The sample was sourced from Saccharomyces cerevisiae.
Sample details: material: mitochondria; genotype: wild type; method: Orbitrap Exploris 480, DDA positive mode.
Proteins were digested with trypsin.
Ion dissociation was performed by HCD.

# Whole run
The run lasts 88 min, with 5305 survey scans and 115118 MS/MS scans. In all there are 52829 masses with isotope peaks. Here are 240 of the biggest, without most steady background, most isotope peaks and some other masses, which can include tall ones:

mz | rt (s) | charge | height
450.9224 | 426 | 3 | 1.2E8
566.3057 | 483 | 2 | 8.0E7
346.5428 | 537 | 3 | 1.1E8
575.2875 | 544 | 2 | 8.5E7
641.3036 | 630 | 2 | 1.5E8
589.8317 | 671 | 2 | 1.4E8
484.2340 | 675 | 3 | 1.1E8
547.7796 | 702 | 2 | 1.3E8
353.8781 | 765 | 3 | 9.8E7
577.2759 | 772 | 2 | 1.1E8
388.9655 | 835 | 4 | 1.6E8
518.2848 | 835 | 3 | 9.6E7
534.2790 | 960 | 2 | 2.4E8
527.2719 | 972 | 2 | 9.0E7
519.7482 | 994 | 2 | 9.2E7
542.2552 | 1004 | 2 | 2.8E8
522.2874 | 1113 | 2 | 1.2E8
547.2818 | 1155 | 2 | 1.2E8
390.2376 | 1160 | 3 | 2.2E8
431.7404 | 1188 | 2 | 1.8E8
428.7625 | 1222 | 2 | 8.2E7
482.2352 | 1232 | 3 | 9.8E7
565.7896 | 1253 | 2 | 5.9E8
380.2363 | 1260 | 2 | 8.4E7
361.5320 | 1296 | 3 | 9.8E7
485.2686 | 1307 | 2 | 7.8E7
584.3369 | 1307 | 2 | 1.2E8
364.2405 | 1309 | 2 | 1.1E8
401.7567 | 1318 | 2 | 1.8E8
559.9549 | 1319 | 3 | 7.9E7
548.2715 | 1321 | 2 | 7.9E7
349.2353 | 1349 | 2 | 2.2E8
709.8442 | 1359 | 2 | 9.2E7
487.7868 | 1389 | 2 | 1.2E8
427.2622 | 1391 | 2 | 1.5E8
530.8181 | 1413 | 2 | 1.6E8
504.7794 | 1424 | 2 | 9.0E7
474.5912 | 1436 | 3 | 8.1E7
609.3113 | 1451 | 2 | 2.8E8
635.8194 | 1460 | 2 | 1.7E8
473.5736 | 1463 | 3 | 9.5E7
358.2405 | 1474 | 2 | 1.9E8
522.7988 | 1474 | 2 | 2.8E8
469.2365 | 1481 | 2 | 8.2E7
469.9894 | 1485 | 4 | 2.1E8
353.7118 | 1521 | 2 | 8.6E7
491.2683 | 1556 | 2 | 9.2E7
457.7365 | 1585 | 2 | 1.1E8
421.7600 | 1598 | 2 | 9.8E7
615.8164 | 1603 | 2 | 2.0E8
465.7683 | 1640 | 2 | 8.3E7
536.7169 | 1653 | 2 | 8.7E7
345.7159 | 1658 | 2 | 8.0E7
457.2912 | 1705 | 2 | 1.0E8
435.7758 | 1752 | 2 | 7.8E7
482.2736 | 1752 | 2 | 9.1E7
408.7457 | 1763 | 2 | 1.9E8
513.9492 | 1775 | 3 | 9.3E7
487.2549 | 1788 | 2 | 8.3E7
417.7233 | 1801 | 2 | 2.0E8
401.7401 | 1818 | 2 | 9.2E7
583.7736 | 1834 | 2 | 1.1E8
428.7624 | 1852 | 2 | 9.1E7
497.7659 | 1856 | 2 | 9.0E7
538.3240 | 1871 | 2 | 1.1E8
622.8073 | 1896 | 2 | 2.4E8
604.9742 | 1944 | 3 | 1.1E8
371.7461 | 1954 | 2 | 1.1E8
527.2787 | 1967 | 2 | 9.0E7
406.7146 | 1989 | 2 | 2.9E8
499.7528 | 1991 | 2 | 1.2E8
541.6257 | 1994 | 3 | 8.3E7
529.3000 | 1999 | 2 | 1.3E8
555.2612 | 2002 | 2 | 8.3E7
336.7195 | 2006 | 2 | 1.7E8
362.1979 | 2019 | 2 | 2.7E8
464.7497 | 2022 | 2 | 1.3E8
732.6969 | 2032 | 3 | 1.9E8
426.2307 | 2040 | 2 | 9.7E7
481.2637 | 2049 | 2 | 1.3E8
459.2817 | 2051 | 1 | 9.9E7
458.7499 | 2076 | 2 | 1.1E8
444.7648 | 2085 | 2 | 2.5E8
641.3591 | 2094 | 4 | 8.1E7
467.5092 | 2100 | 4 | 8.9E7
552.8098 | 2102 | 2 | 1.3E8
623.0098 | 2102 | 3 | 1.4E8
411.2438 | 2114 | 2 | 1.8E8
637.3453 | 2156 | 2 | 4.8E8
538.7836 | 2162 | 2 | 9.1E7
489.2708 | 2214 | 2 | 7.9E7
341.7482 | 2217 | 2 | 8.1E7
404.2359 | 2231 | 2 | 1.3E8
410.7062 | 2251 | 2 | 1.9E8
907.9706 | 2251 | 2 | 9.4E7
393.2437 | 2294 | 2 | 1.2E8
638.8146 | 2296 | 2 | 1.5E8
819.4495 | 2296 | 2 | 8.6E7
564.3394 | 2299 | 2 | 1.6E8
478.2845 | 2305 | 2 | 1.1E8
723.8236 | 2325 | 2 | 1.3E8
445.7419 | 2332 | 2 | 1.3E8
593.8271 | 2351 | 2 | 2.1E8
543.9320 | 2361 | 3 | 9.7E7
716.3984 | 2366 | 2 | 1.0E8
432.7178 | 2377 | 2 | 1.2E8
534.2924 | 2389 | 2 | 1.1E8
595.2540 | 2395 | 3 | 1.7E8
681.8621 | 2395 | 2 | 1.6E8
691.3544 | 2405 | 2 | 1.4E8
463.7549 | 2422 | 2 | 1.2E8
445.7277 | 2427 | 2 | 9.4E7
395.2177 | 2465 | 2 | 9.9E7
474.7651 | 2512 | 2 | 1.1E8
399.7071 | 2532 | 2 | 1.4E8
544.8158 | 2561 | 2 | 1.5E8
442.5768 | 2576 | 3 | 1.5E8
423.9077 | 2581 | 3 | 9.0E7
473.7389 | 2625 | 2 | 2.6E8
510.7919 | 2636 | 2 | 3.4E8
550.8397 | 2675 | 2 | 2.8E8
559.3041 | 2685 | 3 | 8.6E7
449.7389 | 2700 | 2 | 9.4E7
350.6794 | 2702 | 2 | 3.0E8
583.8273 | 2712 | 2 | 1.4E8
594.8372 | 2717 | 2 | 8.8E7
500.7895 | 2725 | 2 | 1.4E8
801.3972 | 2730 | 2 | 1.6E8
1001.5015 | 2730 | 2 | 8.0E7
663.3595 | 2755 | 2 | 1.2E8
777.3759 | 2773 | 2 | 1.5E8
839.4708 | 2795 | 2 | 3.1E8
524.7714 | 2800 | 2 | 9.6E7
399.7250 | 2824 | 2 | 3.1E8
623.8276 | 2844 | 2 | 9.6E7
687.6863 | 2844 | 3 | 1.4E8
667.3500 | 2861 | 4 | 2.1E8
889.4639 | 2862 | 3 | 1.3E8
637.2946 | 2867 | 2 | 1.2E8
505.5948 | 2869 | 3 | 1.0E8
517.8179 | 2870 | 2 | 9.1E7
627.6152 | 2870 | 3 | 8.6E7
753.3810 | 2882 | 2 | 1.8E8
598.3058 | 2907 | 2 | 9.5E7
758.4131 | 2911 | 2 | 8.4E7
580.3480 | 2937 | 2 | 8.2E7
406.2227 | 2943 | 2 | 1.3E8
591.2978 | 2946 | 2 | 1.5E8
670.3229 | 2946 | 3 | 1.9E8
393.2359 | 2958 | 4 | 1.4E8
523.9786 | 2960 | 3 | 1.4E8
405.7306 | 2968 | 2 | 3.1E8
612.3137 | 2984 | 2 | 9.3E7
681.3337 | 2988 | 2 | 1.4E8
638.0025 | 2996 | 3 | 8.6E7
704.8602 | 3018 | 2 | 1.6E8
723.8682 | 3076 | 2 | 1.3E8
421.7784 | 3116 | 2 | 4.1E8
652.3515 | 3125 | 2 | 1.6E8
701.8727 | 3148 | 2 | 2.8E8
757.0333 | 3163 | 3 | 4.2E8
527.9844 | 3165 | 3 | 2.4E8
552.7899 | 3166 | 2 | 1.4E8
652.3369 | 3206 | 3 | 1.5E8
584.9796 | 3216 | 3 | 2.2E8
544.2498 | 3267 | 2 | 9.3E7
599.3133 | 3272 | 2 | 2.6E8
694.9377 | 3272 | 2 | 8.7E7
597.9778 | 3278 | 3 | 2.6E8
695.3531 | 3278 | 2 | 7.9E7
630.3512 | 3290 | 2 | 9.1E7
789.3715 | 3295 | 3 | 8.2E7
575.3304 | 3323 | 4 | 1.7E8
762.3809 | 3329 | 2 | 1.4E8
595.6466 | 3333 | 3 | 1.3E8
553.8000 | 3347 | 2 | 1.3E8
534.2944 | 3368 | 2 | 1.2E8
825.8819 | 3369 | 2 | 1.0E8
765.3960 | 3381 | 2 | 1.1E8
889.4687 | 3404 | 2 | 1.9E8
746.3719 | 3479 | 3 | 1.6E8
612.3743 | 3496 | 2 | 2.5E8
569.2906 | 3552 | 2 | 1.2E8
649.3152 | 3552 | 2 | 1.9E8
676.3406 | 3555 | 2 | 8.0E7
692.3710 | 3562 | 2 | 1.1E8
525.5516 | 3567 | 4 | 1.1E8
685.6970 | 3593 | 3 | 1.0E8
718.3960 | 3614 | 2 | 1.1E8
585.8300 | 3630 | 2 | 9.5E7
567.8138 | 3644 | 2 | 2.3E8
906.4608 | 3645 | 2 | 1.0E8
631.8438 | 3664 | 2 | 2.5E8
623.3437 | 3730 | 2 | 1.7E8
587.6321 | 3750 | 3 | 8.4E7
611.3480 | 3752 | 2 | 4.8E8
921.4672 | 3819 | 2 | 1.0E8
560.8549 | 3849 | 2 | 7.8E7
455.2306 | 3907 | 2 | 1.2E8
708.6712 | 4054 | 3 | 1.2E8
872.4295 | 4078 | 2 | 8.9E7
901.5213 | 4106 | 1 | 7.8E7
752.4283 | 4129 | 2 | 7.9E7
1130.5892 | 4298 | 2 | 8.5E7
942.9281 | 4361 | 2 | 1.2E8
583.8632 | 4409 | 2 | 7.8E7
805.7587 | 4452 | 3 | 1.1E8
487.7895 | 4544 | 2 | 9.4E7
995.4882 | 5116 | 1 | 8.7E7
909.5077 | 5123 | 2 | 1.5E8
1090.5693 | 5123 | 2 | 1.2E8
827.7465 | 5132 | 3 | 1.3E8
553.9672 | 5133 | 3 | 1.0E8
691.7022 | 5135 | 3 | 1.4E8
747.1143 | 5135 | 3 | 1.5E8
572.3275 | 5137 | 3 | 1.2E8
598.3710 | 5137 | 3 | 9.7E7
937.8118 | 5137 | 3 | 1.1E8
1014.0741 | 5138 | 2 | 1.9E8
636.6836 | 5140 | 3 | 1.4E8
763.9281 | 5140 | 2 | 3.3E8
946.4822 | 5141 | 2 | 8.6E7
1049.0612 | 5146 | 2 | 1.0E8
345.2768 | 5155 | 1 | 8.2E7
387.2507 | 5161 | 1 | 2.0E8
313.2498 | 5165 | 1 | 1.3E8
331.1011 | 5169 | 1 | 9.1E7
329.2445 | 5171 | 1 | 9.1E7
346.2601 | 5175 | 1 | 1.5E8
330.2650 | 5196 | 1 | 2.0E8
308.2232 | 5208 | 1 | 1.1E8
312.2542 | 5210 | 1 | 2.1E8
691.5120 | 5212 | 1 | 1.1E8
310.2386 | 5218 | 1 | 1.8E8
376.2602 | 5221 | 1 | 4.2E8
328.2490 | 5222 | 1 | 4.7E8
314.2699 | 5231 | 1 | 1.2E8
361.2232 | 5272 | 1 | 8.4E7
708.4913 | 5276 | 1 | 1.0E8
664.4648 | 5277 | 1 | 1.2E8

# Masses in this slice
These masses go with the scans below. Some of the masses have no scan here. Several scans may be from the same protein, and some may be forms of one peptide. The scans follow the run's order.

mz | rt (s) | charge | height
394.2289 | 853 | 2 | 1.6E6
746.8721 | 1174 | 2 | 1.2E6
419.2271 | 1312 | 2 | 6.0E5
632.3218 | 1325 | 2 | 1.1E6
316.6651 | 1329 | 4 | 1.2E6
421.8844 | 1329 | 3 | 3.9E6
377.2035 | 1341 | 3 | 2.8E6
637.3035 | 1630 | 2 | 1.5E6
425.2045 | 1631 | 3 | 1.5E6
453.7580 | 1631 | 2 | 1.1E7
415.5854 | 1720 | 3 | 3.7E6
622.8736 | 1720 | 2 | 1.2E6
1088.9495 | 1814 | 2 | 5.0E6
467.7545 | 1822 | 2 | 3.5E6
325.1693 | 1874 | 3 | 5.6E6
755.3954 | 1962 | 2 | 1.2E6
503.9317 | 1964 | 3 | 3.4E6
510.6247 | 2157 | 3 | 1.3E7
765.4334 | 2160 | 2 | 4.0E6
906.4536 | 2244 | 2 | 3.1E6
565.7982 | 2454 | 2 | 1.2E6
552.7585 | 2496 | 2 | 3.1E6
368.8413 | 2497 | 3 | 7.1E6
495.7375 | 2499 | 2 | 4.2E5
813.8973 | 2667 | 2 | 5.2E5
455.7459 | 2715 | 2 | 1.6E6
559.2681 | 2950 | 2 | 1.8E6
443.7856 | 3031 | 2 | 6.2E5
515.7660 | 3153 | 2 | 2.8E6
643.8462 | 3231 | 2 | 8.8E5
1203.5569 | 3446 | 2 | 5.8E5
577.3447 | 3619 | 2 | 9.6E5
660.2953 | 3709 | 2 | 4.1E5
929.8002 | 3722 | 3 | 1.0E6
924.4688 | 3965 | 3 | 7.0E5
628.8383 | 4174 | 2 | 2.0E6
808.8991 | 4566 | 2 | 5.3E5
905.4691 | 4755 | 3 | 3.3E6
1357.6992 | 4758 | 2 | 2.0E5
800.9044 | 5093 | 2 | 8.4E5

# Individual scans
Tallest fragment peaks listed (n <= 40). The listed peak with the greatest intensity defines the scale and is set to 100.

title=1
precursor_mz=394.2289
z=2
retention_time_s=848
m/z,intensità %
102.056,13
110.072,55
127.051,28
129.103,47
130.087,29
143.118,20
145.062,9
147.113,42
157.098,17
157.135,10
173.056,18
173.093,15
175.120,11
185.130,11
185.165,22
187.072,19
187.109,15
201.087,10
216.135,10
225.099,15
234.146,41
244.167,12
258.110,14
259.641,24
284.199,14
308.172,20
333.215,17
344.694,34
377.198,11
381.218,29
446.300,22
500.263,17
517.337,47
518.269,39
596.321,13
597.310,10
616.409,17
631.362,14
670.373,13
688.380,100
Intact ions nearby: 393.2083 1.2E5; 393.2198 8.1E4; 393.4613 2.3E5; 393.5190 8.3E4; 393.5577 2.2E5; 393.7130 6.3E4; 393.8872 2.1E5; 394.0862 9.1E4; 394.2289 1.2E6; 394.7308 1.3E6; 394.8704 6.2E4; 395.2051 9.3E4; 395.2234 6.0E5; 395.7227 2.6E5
Match: VGLHSFK (0.95)
Peak labels: {"y1+": 147.113, "y3+": 381.218, "y4+": 518.269, "y4++": 259.641, "y5+": 631.362, "y6+": 688.380, "y6++": 344.694, "b2+": 157.098, "y1-NH3+": 130.087, "y4-H2O+": 500.263, "y6-H2O+": 670.373, "a2+": 129.103, "int. HS": 225.099, "int. GLH": 308.172, "imm. H": 110.072}

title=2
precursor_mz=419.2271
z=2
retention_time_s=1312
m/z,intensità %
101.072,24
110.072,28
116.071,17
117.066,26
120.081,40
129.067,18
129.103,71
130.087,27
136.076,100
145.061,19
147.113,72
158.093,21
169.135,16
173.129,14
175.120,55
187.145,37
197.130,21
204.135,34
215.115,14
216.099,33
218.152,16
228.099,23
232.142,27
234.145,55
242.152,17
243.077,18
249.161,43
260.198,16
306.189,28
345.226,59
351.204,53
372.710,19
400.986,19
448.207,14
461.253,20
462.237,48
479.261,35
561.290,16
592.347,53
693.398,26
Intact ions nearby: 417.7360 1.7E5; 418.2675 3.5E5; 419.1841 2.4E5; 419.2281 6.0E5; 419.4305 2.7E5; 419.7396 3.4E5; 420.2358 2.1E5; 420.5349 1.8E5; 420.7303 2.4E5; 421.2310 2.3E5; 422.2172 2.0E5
Match: GSTLQFGK (0.99)
Peak labels: {"y1+": 147.113, "y2+": 204.135, "y3+": 351.204, "y4+": 479.261, "y5+": 592.347, "y6+": 693.398, "b2+": 145.061, "y1-H2O+": 129.103, "y1-NH3+": 130.087, "y4-H2O+": 461.253, "y4-NH3+": 462.237, "b3-H2O+": 228.099, "a2+": 117.066, "imm. Q": 101.072, "imm. F": 120.081}

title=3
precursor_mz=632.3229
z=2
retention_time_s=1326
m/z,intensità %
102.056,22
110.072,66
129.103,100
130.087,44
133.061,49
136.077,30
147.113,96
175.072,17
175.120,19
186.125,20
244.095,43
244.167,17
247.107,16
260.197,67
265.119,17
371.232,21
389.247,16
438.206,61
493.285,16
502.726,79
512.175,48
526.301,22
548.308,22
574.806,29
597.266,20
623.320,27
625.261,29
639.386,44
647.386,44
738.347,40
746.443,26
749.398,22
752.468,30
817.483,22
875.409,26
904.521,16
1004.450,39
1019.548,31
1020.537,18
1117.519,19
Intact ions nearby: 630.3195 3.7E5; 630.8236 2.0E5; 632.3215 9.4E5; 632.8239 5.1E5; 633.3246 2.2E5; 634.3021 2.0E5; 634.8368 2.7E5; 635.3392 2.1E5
Match: DSGDHILHELK (0.99)
Peak labels: {"y1+": 147.113, "y2+": 260.197, "y4+": 526.301, "y5+": 639.386, "y6+": 752.468, "y10++": 574.806, "b5+": 512.175, "b6+": 625.261, "b7+": 738.347, "b8+": 875.409, "b8++": 438.206, "b9+": 1004.450, "b9++": 502.726, "b10+": 1117.519, "y1-H2O+": 129.103, "y1-NH3+": 130.087, "y3-H2O+": 371.232, "a2+": 175.072, "a6+": 597.266, "prec-H2O++": 623.320, "imm. E": 102.056, "imm. H": 110.072}

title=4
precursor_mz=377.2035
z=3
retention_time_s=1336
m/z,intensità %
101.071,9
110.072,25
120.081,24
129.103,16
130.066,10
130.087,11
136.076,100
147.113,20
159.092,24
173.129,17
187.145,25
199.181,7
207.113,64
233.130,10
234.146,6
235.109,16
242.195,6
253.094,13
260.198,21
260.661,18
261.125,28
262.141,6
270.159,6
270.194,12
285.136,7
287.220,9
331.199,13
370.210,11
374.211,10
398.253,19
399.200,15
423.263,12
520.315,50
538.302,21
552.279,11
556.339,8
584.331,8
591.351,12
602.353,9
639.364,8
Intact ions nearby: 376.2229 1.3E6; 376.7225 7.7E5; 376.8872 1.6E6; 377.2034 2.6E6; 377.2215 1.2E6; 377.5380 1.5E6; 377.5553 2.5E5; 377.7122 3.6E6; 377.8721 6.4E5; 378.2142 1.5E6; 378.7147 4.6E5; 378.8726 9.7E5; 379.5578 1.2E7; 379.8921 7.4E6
Match: RIQWFHDK (0.99)
Peak labels: {"y1+": 147.113, "y2+": 262.141, "y3+": 399.200, "b2+": 270.194, "b3+": 398.253, "b4+": 584.331, "y1-H2O+": 129.103, "y1-NH3+": 130.087, "a2+": 242.195, "a4+": 556.339, "imm. Q": 101.071, "imm. H": 110.072, "imm. F": 120.081, "imm. W": 159.092}

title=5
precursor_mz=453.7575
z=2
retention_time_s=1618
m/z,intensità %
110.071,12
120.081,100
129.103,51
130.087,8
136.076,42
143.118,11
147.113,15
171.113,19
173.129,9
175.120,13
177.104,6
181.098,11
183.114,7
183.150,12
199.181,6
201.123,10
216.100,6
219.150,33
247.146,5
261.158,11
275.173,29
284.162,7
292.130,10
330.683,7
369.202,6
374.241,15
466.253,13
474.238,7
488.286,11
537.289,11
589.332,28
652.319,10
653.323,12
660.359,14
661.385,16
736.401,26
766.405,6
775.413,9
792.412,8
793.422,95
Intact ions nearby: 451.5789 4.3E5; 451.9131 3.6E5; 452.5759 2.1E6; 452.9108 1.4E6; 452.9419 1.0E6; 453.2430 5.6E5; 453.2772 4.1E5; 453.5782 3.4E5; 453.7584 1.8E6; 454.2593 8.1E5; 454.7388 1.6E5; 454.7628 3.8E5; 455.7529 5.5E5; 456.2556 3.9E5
Match: IGFTNVGAK (0.99)
Peak labels: {"y1+": 147.113, "y3+": 275.173, "y4+": 374.241, "y5+": 488.286, "y6+": 589.332, "y7+": 736.401, "y8+": 793.422, "b2+": 171.113, "y1-H2O+": 129.103, "y1-NH3+": 130.087, "y2-NH3+": 201.123, "y8-H2O+": 775.413, "a2+": 143.118, "int. TN": 216.100, "imm. F": 120.081}

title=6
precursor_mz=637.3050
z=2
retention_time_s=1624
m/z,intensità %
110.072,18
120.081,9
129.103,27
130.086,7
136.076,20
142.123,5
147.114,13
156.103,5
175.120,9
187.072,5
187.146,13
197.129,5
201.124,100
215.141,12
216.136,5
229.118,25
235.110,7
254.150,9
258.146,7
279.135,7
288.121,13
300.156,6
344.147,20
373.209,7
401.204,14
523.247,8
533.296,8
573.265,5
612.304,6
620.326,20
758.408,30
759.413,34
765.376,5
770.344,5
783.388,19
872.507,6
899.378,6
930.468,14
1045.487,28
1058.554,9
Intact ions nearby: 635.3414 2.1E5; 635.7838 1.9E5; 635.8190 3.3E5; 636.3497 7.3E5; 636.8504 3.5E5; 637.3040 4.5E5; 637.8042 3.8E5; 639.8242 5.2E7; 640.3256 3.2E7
Match: DIDFYSKEEK (0.99)
Peak labels: {"y1+": 147.114, "y4+": 533.296, "y5+": 620.326, "y6+": 783.388, "y7+": 930.468, "y8+": 1045.487, "y8++": 523.247, "b2+": 229.118, "b3+": 344.147, "y1-H2O+": 129.103, "y1-NH3+": 130.086, "y2-H2O+": 258.146, "y6-H2O+": 765.376, "a2+": 201.124, "int. SK": 216.136, "imm. F": 120.081, "imm. Y": 136.076}

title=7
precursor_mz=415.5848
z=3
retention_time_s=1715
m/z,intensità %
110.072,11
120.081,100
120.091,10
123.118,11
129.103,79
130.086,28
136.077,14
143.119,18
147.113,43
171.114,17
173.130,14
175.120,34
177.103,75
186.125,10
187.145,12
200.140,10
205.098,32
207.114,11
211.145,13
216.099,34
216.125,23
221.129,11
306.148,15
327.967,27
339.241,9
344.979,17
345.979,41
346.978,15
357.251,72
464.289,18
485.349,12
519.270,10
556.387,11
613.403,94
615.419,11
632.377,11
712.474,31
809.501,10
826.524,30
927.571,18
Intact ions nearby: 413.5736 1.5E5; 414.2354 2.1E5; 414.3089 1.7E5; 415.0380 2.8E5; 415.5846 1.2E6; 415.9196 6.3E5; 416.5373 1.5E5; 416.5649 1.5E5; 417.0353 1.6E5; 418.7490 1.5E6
Relative to scan 5, the neutral mass is about 338.23 Da heavier. Recurring here: that scan's b2+ and y1+. Shifted by that mass: scan 5's y3+ to 613.403 (y6+ here), y4+ to 712.474 (y7+ here), y5+ to 826.524 (y8+ here), y6+ to 927.571 (y9+ here).
Match: IGFTNVGAKPLK (0.99)
Peak labels: {"y1+": 147.113, "y3+": 357.251, "y4+": 485.349, "y5+": 556.387, "y6+": 613.403, "y7+": 712.474, "y8+": 826.524, "y9+": 927.571, "y9++": 464.289, "b2+": 171.114, "y1-H2O+": 129.103, "y1-NH3+": 130.086, "y3-H2O+": 339.241, "y8-NH3+": 809.501, "a2+": 143.119, "int. GF-CO": 177.103, "int. AK": 200.140, "int. GF": 205.098, "int. PL": 211.145, "int. TN": 216.099, "int. GFT": 306.148, "imm. F": 120.081}

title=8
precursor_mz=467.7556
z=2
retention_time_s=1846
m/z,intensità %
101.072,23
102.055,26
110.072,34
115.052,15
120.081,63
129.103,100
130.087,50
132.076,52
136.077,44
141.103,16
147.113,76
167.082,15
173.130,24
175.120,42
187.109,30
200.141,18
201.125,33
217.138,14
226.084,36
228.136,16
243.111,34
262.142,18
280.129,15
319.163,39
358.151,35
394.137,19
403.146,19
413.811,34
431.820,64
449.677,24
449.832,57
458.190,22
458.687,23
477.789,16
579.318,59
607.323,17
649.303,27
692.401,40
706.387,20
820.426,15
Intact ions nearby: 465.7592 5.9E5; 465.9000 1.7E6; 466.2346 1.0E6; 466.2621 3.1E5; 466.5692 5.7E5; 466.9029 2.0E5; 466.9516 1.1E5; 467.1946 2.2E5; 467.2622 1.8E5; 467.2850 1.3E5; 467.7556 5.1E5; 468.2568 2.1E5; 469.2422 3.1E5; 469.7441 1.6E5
Match: NQIIFGDK (0.99)
Peak labels: {"y1+": 147.113, "y2+": 262.142, "y3+": 319.163, "y5+": 579.318, "y6+": 692.401, "b2+": 243.111, "y1-H2O+": 129.103, "y1-NH3+": 130.087, "b2-NH3+": 226.084, "imm. Q": 101.072, "imm. F": 120.081}

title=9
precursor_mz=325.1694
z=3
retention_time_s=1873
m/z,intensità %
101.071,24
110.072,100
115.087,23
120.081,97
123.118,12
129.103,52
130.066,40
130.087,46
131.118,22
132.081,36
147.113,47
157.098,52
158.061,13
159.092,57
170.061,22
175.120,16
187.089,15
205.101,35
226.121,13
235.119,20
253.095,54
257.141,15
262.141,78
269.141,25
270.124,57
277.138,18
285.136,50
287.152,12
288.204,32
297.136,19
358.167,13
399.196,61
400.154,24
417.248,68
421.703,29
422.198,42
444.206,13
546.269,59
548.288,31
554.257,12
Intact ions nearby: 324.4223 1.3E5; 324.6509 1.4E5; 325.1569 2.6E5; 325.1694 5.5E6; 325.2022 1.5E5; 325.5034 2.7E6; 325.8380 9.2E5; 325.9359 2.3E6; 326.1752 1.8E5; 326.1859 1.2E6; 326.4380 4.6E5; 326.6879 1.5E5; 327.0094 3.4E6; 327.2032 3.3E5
Compared with scan 4, this peptide measures about 156.10 Da lighter. Recurring here: that scan's y1+, y2+ and y3+.
Match: IQWFHDK (0.95)
Peak labels: {"y1+": 147.113, "y2+": 262.141, "y3+": 399.196, "y4+": 546.269, "y1-H2O+": 129.103, "y1-NH3+": 130.087, "y5-NH3++": 358.167, "y6-H2O++": 421.703, "y6-NH3++": 422.198, "int. HD": 253.095, "int. FH-CO": 257.141, "int. FH": 285.136, "imm. Q": 101.071, "imm. H": 110.072, "imm. F": 120.081, "imm. W": 159.092}

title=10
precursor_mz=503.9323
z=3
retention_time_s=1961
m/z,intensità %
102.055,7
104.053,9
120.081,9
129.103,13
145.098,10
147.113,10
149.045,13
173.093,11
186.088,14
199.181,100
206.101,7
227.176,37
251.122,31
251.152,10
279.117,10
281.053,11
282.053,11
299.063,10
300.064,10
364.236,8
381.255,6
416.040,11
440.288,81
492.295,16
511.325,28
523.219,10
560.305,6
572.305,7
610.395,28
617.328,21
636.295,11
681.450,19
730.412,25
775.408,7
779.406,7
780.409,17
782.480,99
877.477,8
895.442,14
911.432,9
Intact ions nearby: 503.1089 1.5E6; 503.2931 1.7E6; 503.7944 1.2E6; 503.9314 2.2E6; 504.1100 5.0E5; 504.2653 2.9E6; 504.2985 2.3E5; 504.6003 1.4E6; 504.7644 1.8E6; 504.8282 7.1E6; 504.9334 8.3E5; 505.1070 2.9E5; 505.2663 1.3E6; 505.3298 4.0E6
Match: LHLQPGEVLDM[+15.9949]NK (0.90)
Peak labels: {"y1+": 147.113, "y4+": 523.219, "y5+": 636.295, "b2+": 251.152, "b3+": 364.236, "b4+": 492.295, "b7+": 775.408, "y1-H2O+": 129.103, "y5-CH4SO+": 572.305, "imm. E": 102.055, "imm. M": 104.053}

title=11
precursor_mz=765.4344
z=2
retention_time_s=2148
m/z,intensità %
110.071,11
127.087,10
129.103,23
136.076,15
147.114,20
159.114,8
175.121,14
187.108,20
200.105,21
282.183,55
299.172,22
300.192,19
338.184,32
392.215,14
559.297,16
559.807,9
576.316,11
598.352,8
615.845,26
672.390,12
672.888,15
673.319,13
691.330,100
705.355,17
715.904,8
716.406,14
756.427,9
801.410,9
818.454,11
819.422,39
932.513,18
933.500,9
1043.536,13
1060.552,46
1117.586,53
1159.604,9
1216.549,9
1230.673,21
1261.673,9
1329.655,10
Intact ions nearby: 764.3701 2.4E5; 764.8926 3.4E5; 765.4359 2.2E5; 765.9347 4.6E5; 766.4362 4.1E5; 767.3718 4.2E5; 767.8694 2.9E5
Match: VSILGQLKPSDGSTK (0.99)
Peak labels: {"y1+": 147.114, "y4+": 392.215, "y7+": 691.330, "y8+": 819.422, "y9+": 932.513, "y10+": 1060.552, "y11+": 1117.586, "y11++": 559.297, "y12+": 1230.673, "y12++": 615.845, "y13++": 672.390, "y14++": 715.904, "b2+": 187.108, "b3+": 300.192, "b6+": 598.352, "y1-H2O+": 129.103, "y7-H2O+": 673.319, "y8-H2O+": 801.410, "y10-NH3+": 1043.536, "b3-H2O+": 282.183, "a2+": 159.114, "prec-H2O++": 756.427, "int. LGQ": 299.172, "y13++ isotope": 672.888, "y14++ isotope": 716.406}

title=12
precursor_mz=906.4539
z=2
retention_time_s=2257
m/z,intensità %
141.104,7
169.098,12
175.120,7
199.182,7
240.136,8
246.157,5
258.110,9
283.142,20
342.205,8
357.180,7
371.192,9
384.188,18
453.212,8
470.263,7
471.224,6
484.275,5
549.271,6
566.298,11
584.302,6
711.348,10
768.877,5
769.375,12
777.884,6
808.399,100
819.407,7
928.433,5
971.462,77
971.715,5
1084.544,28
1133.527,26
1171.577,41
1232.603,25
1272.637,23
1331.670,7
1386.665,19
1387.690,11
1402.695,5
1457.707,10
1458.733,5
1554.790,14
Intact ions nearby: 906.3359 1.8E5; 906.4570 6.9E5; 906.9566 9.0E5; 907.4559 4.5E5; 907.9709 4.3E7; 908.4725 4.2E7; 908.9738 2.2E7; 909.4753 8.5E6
Match: GSLPANTSIYPSSYQAR (0.99)
Peak labels: {"y1+": 175.120, "y2+": 246.157, "y6+": 711.348, "y7+": 808.399, "y8+": 971.462, "y9+": 1084.544, "y10+": 1171.577, "y11+": 1272.637, "y12+": 1386.665, "y13+": 1457.707, "y14++": 777.884, "y14-H2O++": 768.877, "y14-NH3++": 769.375, "b3-H2O+": 240.136, "int. PA-CO": 141.104, "int. PA": 169.098, "int. PAN": 283.142, "int. PANT": 384.188, "int. PANTS": 471.224, "int. PANTSI": 584.302}

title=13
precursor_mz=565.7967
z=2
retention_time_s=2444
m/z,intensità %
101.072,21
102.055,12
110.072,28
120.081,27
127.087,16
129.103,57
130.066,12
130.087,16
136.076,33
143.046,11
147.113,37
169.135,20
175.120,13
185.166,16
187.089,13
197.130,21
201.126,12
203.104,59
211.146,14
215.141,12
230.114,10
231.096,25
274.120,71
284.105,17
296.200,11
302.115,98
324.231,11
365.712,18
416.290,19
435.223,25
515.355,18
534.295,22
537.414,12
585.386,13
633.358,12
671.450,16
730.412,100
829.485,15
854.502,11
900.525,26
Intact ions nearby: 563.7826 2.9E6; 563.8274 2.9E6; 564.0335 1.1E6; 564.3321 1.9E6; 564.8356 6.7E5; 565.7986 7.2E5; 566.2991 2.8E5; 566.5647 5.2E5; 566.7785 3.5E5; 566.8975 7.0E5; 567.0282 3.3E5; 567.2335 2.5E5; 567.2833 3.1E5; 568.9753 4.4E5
Match: DWVPVVSNSK (0.99)
Peak labels: {"y1+": 147.113, "y4+": 435.223, "y5+": 534.295, "y6+": 633.358, "y7+": 730.412, "y7++": 365.712, "y8+": 829.485, "b2+": 302.115, "y1-H2O+": 129.103, "y1-NH3+": 130.087, "b2-H2O+": 284.105, "a2+": 274.120, "int. VP-CO": 169.135, "int. VP": 197.130, "int. VPV": 296.200}

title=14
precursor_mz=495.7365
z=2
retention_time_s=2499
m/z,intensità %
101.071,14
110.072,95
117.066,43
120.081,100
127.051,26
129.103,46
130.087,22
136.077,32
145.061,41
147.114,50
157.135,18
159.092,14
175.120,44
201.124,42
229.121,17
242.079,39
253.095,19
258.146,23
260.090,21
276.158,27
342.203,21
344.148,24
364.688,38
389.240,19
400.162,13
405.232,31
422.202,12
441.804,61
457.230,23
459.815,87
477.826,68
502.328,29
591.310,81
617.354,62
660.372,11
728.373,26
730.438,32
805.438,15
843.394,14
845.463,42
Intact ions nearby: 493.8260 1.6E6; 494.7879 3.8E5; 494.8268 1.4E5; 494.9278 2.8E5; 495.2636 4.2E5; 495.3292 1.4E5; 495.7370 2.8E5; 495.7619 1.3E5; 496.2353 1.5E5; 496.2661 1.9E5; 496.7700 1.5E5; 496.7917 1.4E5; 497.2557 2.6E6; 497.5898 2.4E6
Match: FDHWMVR (0.98)
Peak labels: {"y1+": 175.120, "y3+": 405.232, "y4+": 591.310, "y5+": 728.373, "y5++": 364.688, "y6+": 843.394, "y6++": 422.202, "b3+": 400.162, "imm. H": 110.072, "imm. F": 120.081, "imm. W": 159.092}

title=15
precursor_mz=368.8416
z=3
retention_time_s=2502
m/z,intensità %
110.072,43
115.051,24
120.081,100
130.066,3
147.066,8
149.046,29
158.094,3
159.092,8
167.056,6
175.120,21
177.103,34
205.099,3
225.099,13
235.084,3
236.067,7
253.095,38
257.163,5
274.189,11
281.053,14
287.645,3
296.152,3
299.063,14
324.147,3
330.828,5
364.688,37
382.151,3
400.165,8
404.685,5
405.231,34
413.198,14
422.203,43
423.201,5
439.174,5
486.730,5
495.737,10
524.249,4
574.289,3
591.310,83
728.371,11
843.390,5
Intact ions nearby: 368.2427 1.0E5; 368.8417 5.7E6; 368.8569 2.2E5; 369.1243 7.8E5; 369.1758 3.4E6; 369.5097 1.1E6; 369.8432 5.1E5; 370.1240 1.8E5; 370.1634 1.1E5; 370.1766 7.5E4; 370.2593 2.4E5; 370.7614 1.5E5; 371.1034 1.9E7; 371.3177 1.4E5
Compared with scan 14, this peptide measures about 114.04 Da heavier. The two peak together, so the shorter may have broken off the longer in the ion source. Recurring here: that scan's y1+, y3+, y4+, y5+, y5++, y6+ and y6++.
Match: GGFDHWMVR (0.99)
Peak labels: {"y1+": 175.120, "y2+": 274.189, "y3+": 405.231, "y4+": 591.310, "y5+": 728.371, "y5++": 364.688, "y6+": 843.390, "y6++": 422.203, "y7++": 495.737, "y7+++": 330.828, "y8++": 524.249, "b2+": 115.051, "y1-NH3+": 158.094, "y2-NH3+": 257.163, "y4-NH3+": 574.289, "y4-NH3++": 287.645, "y6-H2O++": 413.198, "y7-H2O++": 486.730, "int. GF-CO": 177.103, "int. GF": 205.099, "int. DH-CO": 225.099, "int. DH": 253.095, "int. HW-CO": 296.152, "int. HW": 324.147, "int. FDH": 400.165, "int. DHW": 439.174, "imm. H": 110.072, "imm. F": 120.081, "imm. W": 159.092}

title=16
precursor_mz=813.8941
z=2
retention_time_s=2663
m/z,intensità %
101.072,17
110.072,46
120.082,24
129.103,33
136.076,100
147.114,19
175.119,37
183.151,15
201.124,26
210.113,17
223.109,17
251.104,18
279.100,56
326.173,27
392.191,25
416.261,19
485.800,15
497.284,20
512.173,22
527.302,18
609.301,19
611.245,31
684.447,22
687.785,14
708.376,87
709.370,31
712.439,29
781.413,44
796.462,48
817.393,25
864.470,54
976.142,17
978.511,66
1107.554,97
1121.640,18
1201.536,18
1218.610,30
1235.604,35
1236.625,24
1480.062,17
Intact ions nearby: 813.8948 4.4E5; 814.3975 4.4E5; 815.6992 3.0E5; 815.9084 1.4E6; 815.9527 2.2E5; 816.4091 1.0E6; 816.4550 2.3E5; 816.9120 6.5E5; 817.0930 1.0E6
Match: YDLQENGVYELQR (0.99)
Peak labels: {"y1+": 175.119, "y3+": 416.261, "y5+": 708.376, "y7+": 864.470, "y8+": 978.511, "y9+": 1107.554, "y10+": 1235.604, "b2+": 279.100, "b3+": 392.191, "y4-H2O+": 527.302, "y10-NH3+": 1218.610, "y10-H2O++": 609.301, "a2+": 251.104, "imm. Q": 101.072, "imm. Y": 136.076}

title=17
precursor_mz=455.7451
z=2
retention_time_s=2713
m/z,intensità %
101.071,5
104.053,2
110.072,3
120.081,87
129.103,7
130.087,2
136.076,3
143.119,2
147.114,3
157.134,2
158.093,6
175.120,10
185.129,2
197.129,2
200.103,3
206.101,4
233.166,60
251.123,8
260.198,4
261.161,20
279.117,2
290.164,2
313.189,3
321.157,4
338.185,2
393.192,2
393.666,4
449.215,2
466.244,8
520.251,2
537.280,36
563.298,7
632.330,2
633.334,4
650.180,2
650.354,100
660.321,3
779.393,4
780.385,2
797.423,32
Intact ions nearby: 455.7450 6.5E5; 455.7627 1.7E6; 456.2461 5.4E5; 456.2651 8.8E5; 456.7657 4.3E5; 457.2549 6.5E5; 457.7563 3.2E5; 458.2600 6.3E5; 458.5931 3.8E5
Match: LFSGLSMR (0.55)
Peak labels: {"y1+": 175.120, "y3+": 393.192, "y5+": 563.298, "b2+": 261.161, "y1-NH3+": 158.093, "y6-H2O+": 632.330, "y7-H2O+": 779.393, "y7-NH3+": 780.385, "a2+": 233.166, "imm. M": 104.053, "imm. F": 120.081}

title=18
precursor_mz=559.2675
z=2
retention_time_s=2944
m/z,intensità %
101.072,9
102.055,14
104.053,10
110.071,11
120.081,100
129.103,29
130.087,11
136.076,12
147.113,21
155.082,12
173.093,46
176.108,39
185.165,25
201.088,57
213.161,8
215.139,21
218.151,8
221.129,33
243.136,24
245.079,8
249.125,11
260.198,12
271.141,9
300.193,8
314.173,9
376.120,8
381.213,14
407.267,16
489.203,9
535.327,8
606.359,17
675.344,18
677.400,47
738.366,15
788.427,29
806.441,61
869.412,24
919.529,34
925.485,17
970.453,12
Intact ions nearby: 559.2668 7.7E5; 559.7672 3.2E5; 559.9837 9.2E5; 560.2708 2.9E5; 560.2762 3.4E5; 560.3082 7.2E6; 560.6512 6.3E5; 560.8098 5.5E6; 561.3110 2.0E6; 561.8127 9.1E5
Match: FTMDELYAK (0.99)
Peak labels: {"y1+": 147.113, "y2+": 218.151, "y3+": 381.213, "y6+": 738.366, "y7+": 869.412, "y8+": 970.453, "b2+": 249.125, "y1-H2O+": 129.103, "y1-NH3+": 130.087, "a2+": 221.129, "int. MDE": 376.120, "int. MDEL": 489.203, "imm. E": 102.055, "imm. M": 104.053, "imm. F": 120.081, "imm. Y": 136.076}

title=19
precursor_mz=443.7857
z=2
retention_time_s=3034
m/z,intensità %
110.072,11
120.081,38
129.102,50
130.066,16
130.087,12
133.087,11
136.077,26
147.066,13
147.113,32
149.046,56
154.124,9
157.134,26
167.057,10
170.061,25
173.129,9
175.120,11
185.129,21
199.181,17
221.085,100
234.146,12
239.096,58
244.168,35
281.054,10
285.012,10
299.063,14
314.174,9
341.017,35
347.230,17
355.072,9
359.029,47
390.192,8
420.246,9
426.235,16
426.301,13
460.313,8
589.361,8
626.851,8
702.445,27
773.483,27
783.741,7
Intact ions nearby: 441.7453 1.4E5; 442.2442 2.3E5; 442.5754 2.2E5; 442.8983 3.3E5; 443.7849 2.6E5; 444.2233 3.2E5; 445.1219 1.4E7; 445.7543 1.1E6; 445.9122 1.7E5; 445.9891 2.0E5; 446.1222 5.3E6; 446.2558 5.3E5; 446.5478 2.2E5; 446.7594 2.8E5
Match: IALEILSK (0.99)
Peak labels: {"y1+": 147.113, "y2+": 234.146, "y3+": 347.230, "y4+": 460.313, "y5+": 589.361, "y6+": 702.445, "y7+": 773.483, "b2+": 185.129, "y1-H2O+": 129.102, "y1-NH3+": 130.087, "a2+": 157.134, "int. ALE": 314.174}

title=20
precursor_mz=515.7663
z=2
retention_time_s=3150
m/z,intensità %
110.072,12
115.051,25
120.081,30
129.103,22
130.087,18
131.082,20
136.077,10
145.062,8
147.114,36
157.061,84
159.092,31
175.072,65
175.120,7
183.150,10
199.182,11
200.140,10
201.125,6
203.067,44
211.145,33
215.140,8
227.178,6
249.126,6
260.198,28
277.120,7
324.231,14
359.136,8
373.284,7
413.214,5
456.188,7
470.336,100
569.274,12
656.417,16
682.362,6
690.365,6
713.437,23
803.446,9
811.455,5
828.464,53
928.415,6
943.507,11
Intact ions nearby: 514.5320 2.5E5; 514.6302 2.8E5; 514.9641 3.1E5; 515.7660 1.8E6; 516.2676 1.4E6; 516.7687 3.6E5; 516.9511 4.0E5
Match: SDN[+0.9840]GWPLIK (0.99)
Peak labels: {"y1+": 147.114, "y2+": 260.198, "y3+": 373.284, "y4+": 470.336, "y5+": 656.417, "y6+": 713.437, "y7+": 828.464, "b2+": 203.067, "y1-H2O+": 129.103, "y1-NH3+": 130.087, "a2+": 175.072, "int. PL-CO": 183.150, "int. LI-CO": 199.182, "int. PL": 211.145, "int. LI": 227.178, "int. PLI": 324.231, "int. N[+0.9840]GW": 359.136, "int. N[+0.9840]GWP": 456.188, "imm. W": 159.092}

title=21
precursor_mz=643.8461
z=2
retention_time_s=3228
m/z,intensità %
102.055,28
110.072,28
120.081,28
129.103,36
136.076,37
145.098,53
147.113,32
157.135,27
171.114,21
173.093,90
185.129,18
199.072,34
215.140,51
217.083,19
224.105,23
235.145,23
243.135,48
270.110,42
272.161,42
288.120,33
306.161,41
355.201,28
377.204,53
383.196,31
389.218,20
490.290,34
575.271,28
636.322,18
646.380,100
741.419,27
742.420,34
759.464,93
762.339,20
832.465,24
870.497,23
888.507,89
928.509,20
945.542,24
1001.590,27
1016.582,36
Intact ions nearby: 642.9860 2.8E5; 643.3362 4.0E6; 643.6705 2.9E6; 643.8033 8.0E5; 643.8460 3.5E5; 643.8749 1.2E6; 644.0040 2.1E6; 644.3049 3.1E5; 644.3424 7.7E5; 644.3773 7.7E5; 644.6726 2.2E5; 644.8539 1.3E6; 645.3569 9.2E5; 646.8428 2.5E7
Match: YVPWGPPLETK (0.90)
Peak labels: {"y1+": 147.113, "y3+": 377.204, "y4+": 490.290, "y7+": 741.419, "y1-H2O+": 129.103, "a2+": 235.145, "imm. E": 102.055, "imm. Y": 136.076}

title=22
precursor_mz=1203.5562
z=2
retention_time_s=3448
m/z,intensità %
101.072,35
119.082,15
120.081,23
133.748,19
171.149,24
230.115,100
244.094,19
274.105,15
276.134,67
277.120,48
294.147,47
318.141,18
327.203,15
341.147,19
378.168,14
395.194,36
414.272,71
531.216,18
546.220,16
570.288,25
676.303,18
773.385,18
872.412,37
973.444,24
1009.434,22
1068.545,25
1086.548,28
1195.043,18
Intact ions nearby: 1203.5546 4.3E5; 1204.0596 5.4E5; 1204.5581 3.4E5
Match: VVQN[+0.9840]GASSQTLSTSGESFTETQF (0.85)
Peak labels: {"y2+": 294.147, "y3+": 395.194, "b3+": 327.203, "b6+": 570.288, "b9+": 872.412, "b11+": 1086.548, "y2-H2O+": 276.134, "y2-NH3+": 277.120, "y3-NH3+": 378.168, "b11-H2O+": 1068.545, "a2+": 171.149, "prec-NH3++": 1195.043, "int. QT": 230.115, "int. QN[+0.9840]": 244.094, "int. SGE": 274.105, "imm. Q": 101.072, "imm. F": 120.081}

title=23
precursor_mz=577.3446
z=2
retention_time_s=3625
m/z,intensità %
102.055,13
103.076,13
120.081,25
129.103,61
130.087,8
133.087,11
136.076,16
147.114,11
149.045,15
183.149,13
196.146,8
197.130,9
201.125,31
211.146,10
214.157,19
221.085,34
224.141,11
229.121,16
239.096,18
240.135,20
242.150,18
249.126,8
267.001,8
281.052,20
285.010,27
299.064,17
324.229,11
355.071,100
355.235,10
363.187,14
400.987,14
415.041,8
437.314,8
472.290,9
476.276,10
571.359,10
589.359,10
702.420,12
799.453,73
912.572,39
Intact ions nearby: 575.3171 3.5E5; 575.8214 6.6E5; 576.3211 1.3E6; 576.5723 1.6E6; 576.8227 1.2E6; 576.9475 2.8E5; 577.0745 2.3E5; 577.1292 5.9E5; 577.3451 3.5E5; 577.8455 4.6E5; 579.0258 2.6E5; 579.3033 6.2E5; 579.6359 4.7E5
Match: QLLPMVLPSR (0.90)
Peak labels: {"y4+": 472.290, "y5+": 571.359, "y7+": 799.453, "b2+": 242.150, "b3+": 355.235, "b2-H2O+": 224.141, "a2+": 214.157}

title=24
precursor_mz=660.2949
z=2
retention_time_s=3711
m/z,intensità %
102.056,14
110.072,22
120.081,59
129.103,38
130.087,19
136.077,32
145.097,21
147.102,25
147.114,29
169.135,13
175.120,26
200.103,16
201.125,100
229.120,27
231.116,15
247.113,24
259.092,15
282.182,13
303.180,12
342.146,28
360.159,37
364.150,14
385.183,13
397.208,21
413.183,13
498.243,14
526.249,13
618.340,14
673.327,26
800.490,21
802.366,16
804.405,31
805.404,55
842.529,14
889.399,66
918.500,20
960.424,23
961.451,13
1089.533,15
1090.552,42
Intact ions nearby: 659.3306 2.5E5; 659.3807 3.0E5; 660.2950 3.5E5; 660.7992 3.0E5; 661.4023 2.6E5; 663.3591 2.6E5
Match: [-17.0265]-QFTASEFESYK (0.99)
Peak labels: {"y1+": 147.114, "y3+": 397.208, "y4+": 526.249, "y5+": 673.327, "y6+": 802.366, "y7+": 889.399, "y8+": 960.424, "b3+": 360.159, "y1-H2O+": 129.103, "y1-NH3+": 130.087, "b3-H2O+": 342.146, "b4-H2O+": 413.183, "a2+": 231.116, "int. SEF": 364.150, "imm. E": 102.056, "imm. F": 120.081, "imm. Y": 136.077}

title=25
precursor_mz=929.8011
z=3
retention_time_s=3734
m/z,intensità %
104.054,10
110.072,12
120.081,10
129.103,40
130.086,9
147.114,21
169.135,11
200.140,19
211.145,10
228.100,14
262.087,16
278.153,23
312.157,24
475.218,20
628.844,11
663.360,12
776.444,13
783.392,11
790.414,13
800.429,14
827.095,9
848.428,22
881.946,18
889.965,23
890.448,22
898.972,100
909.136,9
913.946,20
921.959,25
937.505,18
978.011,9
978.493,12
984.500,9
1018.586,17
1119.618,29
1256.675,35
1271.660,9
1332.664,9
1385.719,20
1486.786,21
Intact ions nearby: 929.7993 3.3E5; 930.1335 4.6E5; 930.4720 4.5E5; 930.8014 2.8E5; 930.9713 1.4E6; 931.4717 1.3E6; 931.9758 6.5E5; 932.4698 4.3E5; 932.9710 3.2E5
Match: GSTPVDYLKPIIADADM[+15.9949]GHGGPTTVMK (0.60)
Peak labels: {"y1+": 147.114, "y2+": 278.153, "y8+": 790.414, "y10+": 984.500, "y18++": 913.946, "y19++": 978.011, "y24++": 1271.660, "y1-H2O+": 129.103, "y1-NH3+": 130.086, "y18-CH4SO++": 881.946, "b3-H2O+": 228.100, "b18-H2O++": 921.959, "int. PVD": 312.157, "int. PVDY": 475.218, "imm. M": 104.054, "imm. H": 110.072}

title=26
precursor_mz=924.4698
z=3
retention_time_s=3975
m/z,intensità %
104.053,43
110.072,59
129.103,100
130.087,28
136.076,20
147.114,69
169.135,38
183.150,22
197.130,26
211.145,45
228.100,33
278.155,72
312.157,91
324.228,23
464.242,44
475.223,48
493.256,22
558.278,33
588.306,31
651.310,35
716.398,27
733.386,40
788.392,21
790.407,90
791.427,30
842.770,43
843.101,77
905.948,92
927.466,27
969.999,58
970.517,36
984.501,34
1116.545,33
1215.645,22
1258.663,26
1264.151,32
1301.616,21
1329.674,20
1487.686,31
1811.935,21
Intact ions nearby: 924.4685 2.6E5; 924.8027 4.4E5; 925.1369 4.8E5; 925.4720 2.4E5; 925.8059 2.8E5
Match: GSTPVDYLKPIIADADMGHGGPTTVMK (0.90)
Peak labels: {"y1+": 147.114, "y2+": 278.155, "y7+": 733.386, "y8+": 790.407, "y9+": 927.466, "y9++": 464.242, "y10+": 984.501, "y11++": 558.278, "y13+": 1301.616, "y13++": 651.310, "y15+": 1487.686, "y18++": 905.948, "y19++": 969.999, "y24+++": 842.770, "y1-H2O+": 129.103, "y1-NH3+": 130.087, "b3-H2O+": 228.100, "int. PV-CO": 169.135, "int. PI-CO": 183.150, "int. PV": 197.130, "int. PI": 211.145, "int. PVD": 312.157, "int. PII": 324.228, "int. PVDY": 475.223, "int. PVDYL": 588.306, "int. PVDYLK": 716.398, "imm. M": 104.053, "imm. H": 110.072, "imm. Y": 136.076, "y24+++ isotope": 843.101}

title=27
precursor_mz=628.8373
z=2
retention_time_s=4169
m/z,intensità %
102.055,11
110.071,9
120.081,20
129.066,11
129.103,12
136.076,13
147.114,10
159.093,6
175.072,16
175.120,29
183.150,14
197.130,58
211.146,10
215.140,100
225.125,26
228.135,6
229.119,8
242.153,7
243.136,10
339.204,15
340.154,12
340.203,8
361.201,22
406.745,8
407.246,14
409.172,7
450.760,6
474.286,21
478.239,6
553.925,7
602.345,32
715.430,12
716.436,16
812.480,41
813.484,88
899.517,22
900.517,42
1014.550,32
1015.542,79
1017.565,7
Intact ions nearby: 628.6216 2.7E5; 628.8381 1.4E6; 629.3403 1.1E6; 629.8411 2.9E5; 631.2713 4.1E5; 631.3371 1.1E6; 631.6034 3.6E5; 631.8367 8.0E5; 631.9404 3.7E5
Match: EIDSPLQLWR (0.99)
Peak labels: {"y1+": 175.120, "y2+": 361.201, "y3+": 474.286, "y4+": 602.345, "y5+": 715.430, "y6+": 812.480, "y6++": 406.745, "y7+": 899.517, "y8+": 1014.550, "b2+": 243.136, "b2-H2O+": 225.125, "b3-H2O+": 340.154, "a1+": 102.055, "a2+": 215.140, "int. PL-CO": 183.150, "int. PL": 211.146, "int. ID": 229.119, "int. LQ": 242.153, "int. PLQ": 339.204, "imm. W": 159.093}

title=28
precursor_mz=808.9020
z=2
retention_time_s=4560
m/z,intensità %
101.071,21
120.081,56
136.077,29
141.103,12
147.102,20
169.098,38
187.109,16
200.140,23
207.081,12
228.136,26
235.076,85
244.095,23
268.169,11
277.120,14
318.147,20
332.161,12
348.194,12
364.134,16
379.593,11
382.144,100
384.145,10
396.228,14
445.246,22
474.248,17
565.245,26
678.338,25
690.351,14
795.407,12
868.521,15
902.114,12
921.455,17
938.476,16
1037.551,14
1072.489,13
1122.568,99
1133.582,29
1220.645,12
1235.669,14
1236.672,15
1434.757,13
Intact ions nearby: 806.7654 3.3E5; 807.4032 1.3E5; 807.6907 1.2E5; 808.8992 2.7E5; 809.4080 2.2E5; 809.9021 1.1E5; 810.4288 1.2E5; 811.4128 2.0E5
Match: M[+15.9949]SFLPSFILSDESK (0.90)
Peak labels: {"y5+": 565.245, "y6+": 678.338, "y8+": 938.476, "y10+": 1122.568, "y11+": 1235.669, "b2+": 235.076, "b3+": 382.144, "b3-CH4SO+": 318.147, "b3-H2O+": 364.134, "b8-H2O+": 921.455, "a2+": 207.081, "int. PSF": 332.161, "int. SFL": 348.194, "int. SFLP": 445.246, "imm. F": 120.081, "y11+ isotope": 1236.672}

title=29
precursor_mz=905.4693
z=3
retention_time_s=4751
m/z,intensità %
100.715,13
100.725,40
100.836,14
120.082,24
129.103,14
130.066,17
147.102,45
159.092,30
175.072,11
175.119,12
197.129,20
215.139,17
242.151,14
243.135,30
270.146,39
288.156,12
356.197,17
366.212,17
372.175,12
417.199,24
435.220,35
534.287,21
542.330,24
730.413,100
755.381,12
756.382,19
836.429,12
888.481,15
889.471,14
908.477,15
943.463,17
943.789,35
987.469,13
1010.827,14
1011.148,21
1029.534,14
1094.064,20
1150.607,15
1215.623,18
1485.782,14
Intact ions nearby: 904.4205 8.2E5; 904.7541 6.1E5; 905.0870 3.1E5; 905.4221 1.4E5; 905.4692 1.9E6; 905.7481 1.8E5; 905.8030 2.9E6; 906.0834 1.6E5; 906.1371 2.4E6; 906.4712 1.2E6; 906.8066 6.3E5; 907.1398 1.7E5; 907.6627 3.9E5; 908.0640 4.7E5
Relative to scan 13, the neutral mass is about 1583.81 Da heavier. The peaks in common include scan 13's y4+, y5+ and y7+.
Match: SSLEIELEELSPEKDWVPVVSNSK (0.90)
Peak labels: {"y4+": 435.220, "y5+": 534.287, "y7+": 730.413, "b2+": 175.072, "b3+": 288.156, "b4+": 417.199, "b16++": 943.463, "y1-H2O+": 129.103, "b3-H2O+": 270.146, "int. EIE": 372.175, "imm. W": 159.092}

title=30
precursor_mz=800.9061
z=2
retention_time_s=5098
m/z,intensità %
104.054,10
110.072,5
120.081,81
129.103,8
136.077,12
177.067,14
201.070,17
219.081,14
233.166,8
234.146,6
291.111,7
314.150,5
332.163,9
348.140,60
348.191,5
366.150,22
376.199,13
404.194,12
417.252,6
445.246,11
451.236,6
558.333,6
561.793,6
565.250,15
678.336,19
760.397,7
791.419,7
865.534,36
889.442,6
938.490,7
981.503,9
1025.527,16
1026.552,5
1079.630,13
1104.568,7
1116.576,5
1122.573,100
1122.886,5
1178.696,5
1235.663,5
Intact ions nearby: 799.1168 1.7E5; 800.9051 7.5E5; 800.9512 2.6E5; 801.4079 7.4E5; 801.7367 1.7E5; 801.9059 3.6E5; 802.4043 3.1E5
Relative to scan 28, this peptide measures about 15.99 Da lighter. Shared peaks include that scan's y5+, y6+, y8+, y10+ and y11+. Shifted by that mass: scan 28's b2+ to 219.081, b3+ to 366.150.
Match: MSFLPSFILSDESK (0.99)
Peak labels: {"y2+": 234.146, "y5+": 565.250, "y6+": 678.336, "y7+": 791.419, "y8+": 938.490, "y9+": 1025.527, "y10+": 1122.573, "y10++": 561.793, "y11+": 1235.663, "b2+": 219.081, "b3+": 366.150, "y1-H2O+": 129.103, "y10-H2O+": 1104.568, "b2-H2O+": 201.070, "b3-H2O+": 348.140, "int. PSF-H2O": 314.150, "int. PSF": 332.163, "int. SFLP": 445.246, "int. PSFIL": 558.333, "imm. M": 104.054, "imm. F": 120.081}

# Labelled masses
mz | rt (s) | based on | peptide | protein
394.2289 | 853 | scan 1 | VGLHSFK | MRPL16
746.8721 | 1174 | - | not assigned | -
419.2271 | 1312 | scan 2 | GSTLQFGK | MRPL16
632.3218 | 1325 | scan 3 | DSGDHILHELK | PUT1
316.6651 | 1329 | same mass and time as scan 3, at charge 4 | DSGDHILHELK | PUT1
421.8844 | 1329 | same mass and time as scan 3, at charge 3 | DSGDHILHELK | PUT1
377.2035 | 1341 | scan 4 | RIQWFHDK | MRPL10
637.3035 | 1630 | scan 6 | DIDFYSKEEK | MRPL10
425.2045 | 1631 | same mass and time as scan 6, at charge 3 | DIDFYSKEEK | MRPL10
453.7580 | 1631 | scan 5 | IGFTNVGAK | MRPL10
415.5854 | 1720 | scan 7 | IGFTNVGAKPLK | MRPL10
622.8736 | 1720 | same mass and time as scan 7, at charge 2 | IGFTNVGAKPLK | MRPL10
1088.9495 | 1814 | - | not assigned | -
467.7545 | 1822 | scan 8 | NQIIFGDK | PUT1
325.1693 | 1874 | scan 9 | IQWFHDK | MRPL10
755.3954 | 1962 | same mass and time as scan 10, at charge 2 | LHLQPGEVLDM[+15.9949]NK | MRPL10
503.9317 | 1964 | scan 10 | LHLQPGEVLDM[+15.9949]NK | MRPL10
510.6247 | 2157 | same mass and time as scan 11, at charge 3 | VSILGQLKPSDGSTK | MRPL10
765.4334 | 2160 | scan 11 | VSILGQLKPSDGSTK | MRPL10
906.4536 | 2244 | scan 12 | GSLPANTSIYPSSYQAR | ICL2
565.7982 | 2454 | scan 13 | DWVPVVSNSK | MRPL10
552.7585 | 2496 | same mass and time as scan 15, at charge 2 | GGFDHWMVR | MRPL16
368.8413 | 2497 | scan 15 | GGFDHWMVR | MRPL16
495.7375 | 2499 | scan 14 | FDHWMVR | MRPL16
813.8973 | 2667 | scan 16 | YDLQENGVYELQR | PUT1
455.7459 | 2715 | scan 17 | LFSGLSMR (uncertain) | HEM25 (or a close relative), if the peptide is right
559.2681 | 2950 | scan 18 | FTMDELYAK | PTH2
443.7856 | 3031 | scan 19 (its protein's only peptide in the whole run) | IALEILSK | HLJ1 (rests on one peptide)
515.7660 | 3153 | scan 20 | SDN[+0.9840]GWPLIK | PUT1
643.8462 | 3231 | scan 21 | YVPWGPPLETK | PUT1
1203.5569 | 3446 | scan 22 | VVQN[+0.9840]GASSQTLSTSGESFTETQF | ICL2
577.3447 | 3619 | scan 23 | QLLPMVLPSR | HEM25 (or a close relative)
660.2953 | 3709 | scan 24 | [-17.0265]-QFTASEFESYK | ICL2
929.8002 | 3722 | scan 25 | GSTPVDYLKPIIADADM[+15.9949]GHGGPTTVMK (uncertain) | ICL2, if the peptide is right
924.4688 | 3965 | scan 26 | GSTPVDYLKPIIADADMGHGGPTTVMK | ICL2
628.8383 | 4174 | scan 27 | EIDSPLQLWR | HEM25 (or a close relative)
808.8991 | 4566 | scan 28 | M[+15.9949]SFLPSFILSDESK | TOM7
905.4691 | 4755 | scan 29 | SSLEIELEELSPEKDWVPVVSNSK | MRPL10
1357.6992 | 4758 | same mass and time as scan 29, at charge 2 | SSLEIELEELSPEKDWVPVVSNSK | MRPL10
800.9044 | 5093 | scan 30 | MSFLPSFILSDESK | TOM7

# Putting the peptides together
- Scans 1, 2, 14 and 15: 4 peptides of Large ribosomal subunit protein uL16m (MRPL16, P38064). These scans cover residues 66-73, 133-141 and 187-193 of its 232 residues.
- Scans 3, 8, 16, 20 and 21: 5 peptides of Proline dehydrogenase, mitochondrial (PUT1, P09368). These scans cover residues 261-273, 299-309, 335-342, 430-440 and 456-464 of its 476 residues.
- Scans 4, 5, 6, 7, 9, 10, 11, 13 and 29: 9 peptides of Large ribosomal subunit protein uL15m (MRPL10, P36520). These scans cover residues 58-72, 120-131, 137-144, 147-159, 247-256 and 290-313 of its 322 residues.
- Scans 12, 22, 24 and 26: 4 peptides of Mitochondrial 2-methylisocitrate lyase ICL2 (ICL2, Q12031). These scans cover residues 76-92, 187-213, 347-357 and 553-575 of its 575 residues. Scan 25 may belong here too.
- Scans 23 and 27: 2 peptides of Mitochondrial glycine transporter (HEM25, Q07534). These scans cover residues 52-61 and 198-207 of its 307 residues. Each could also come from a close relative. Scan 17 may belong here too.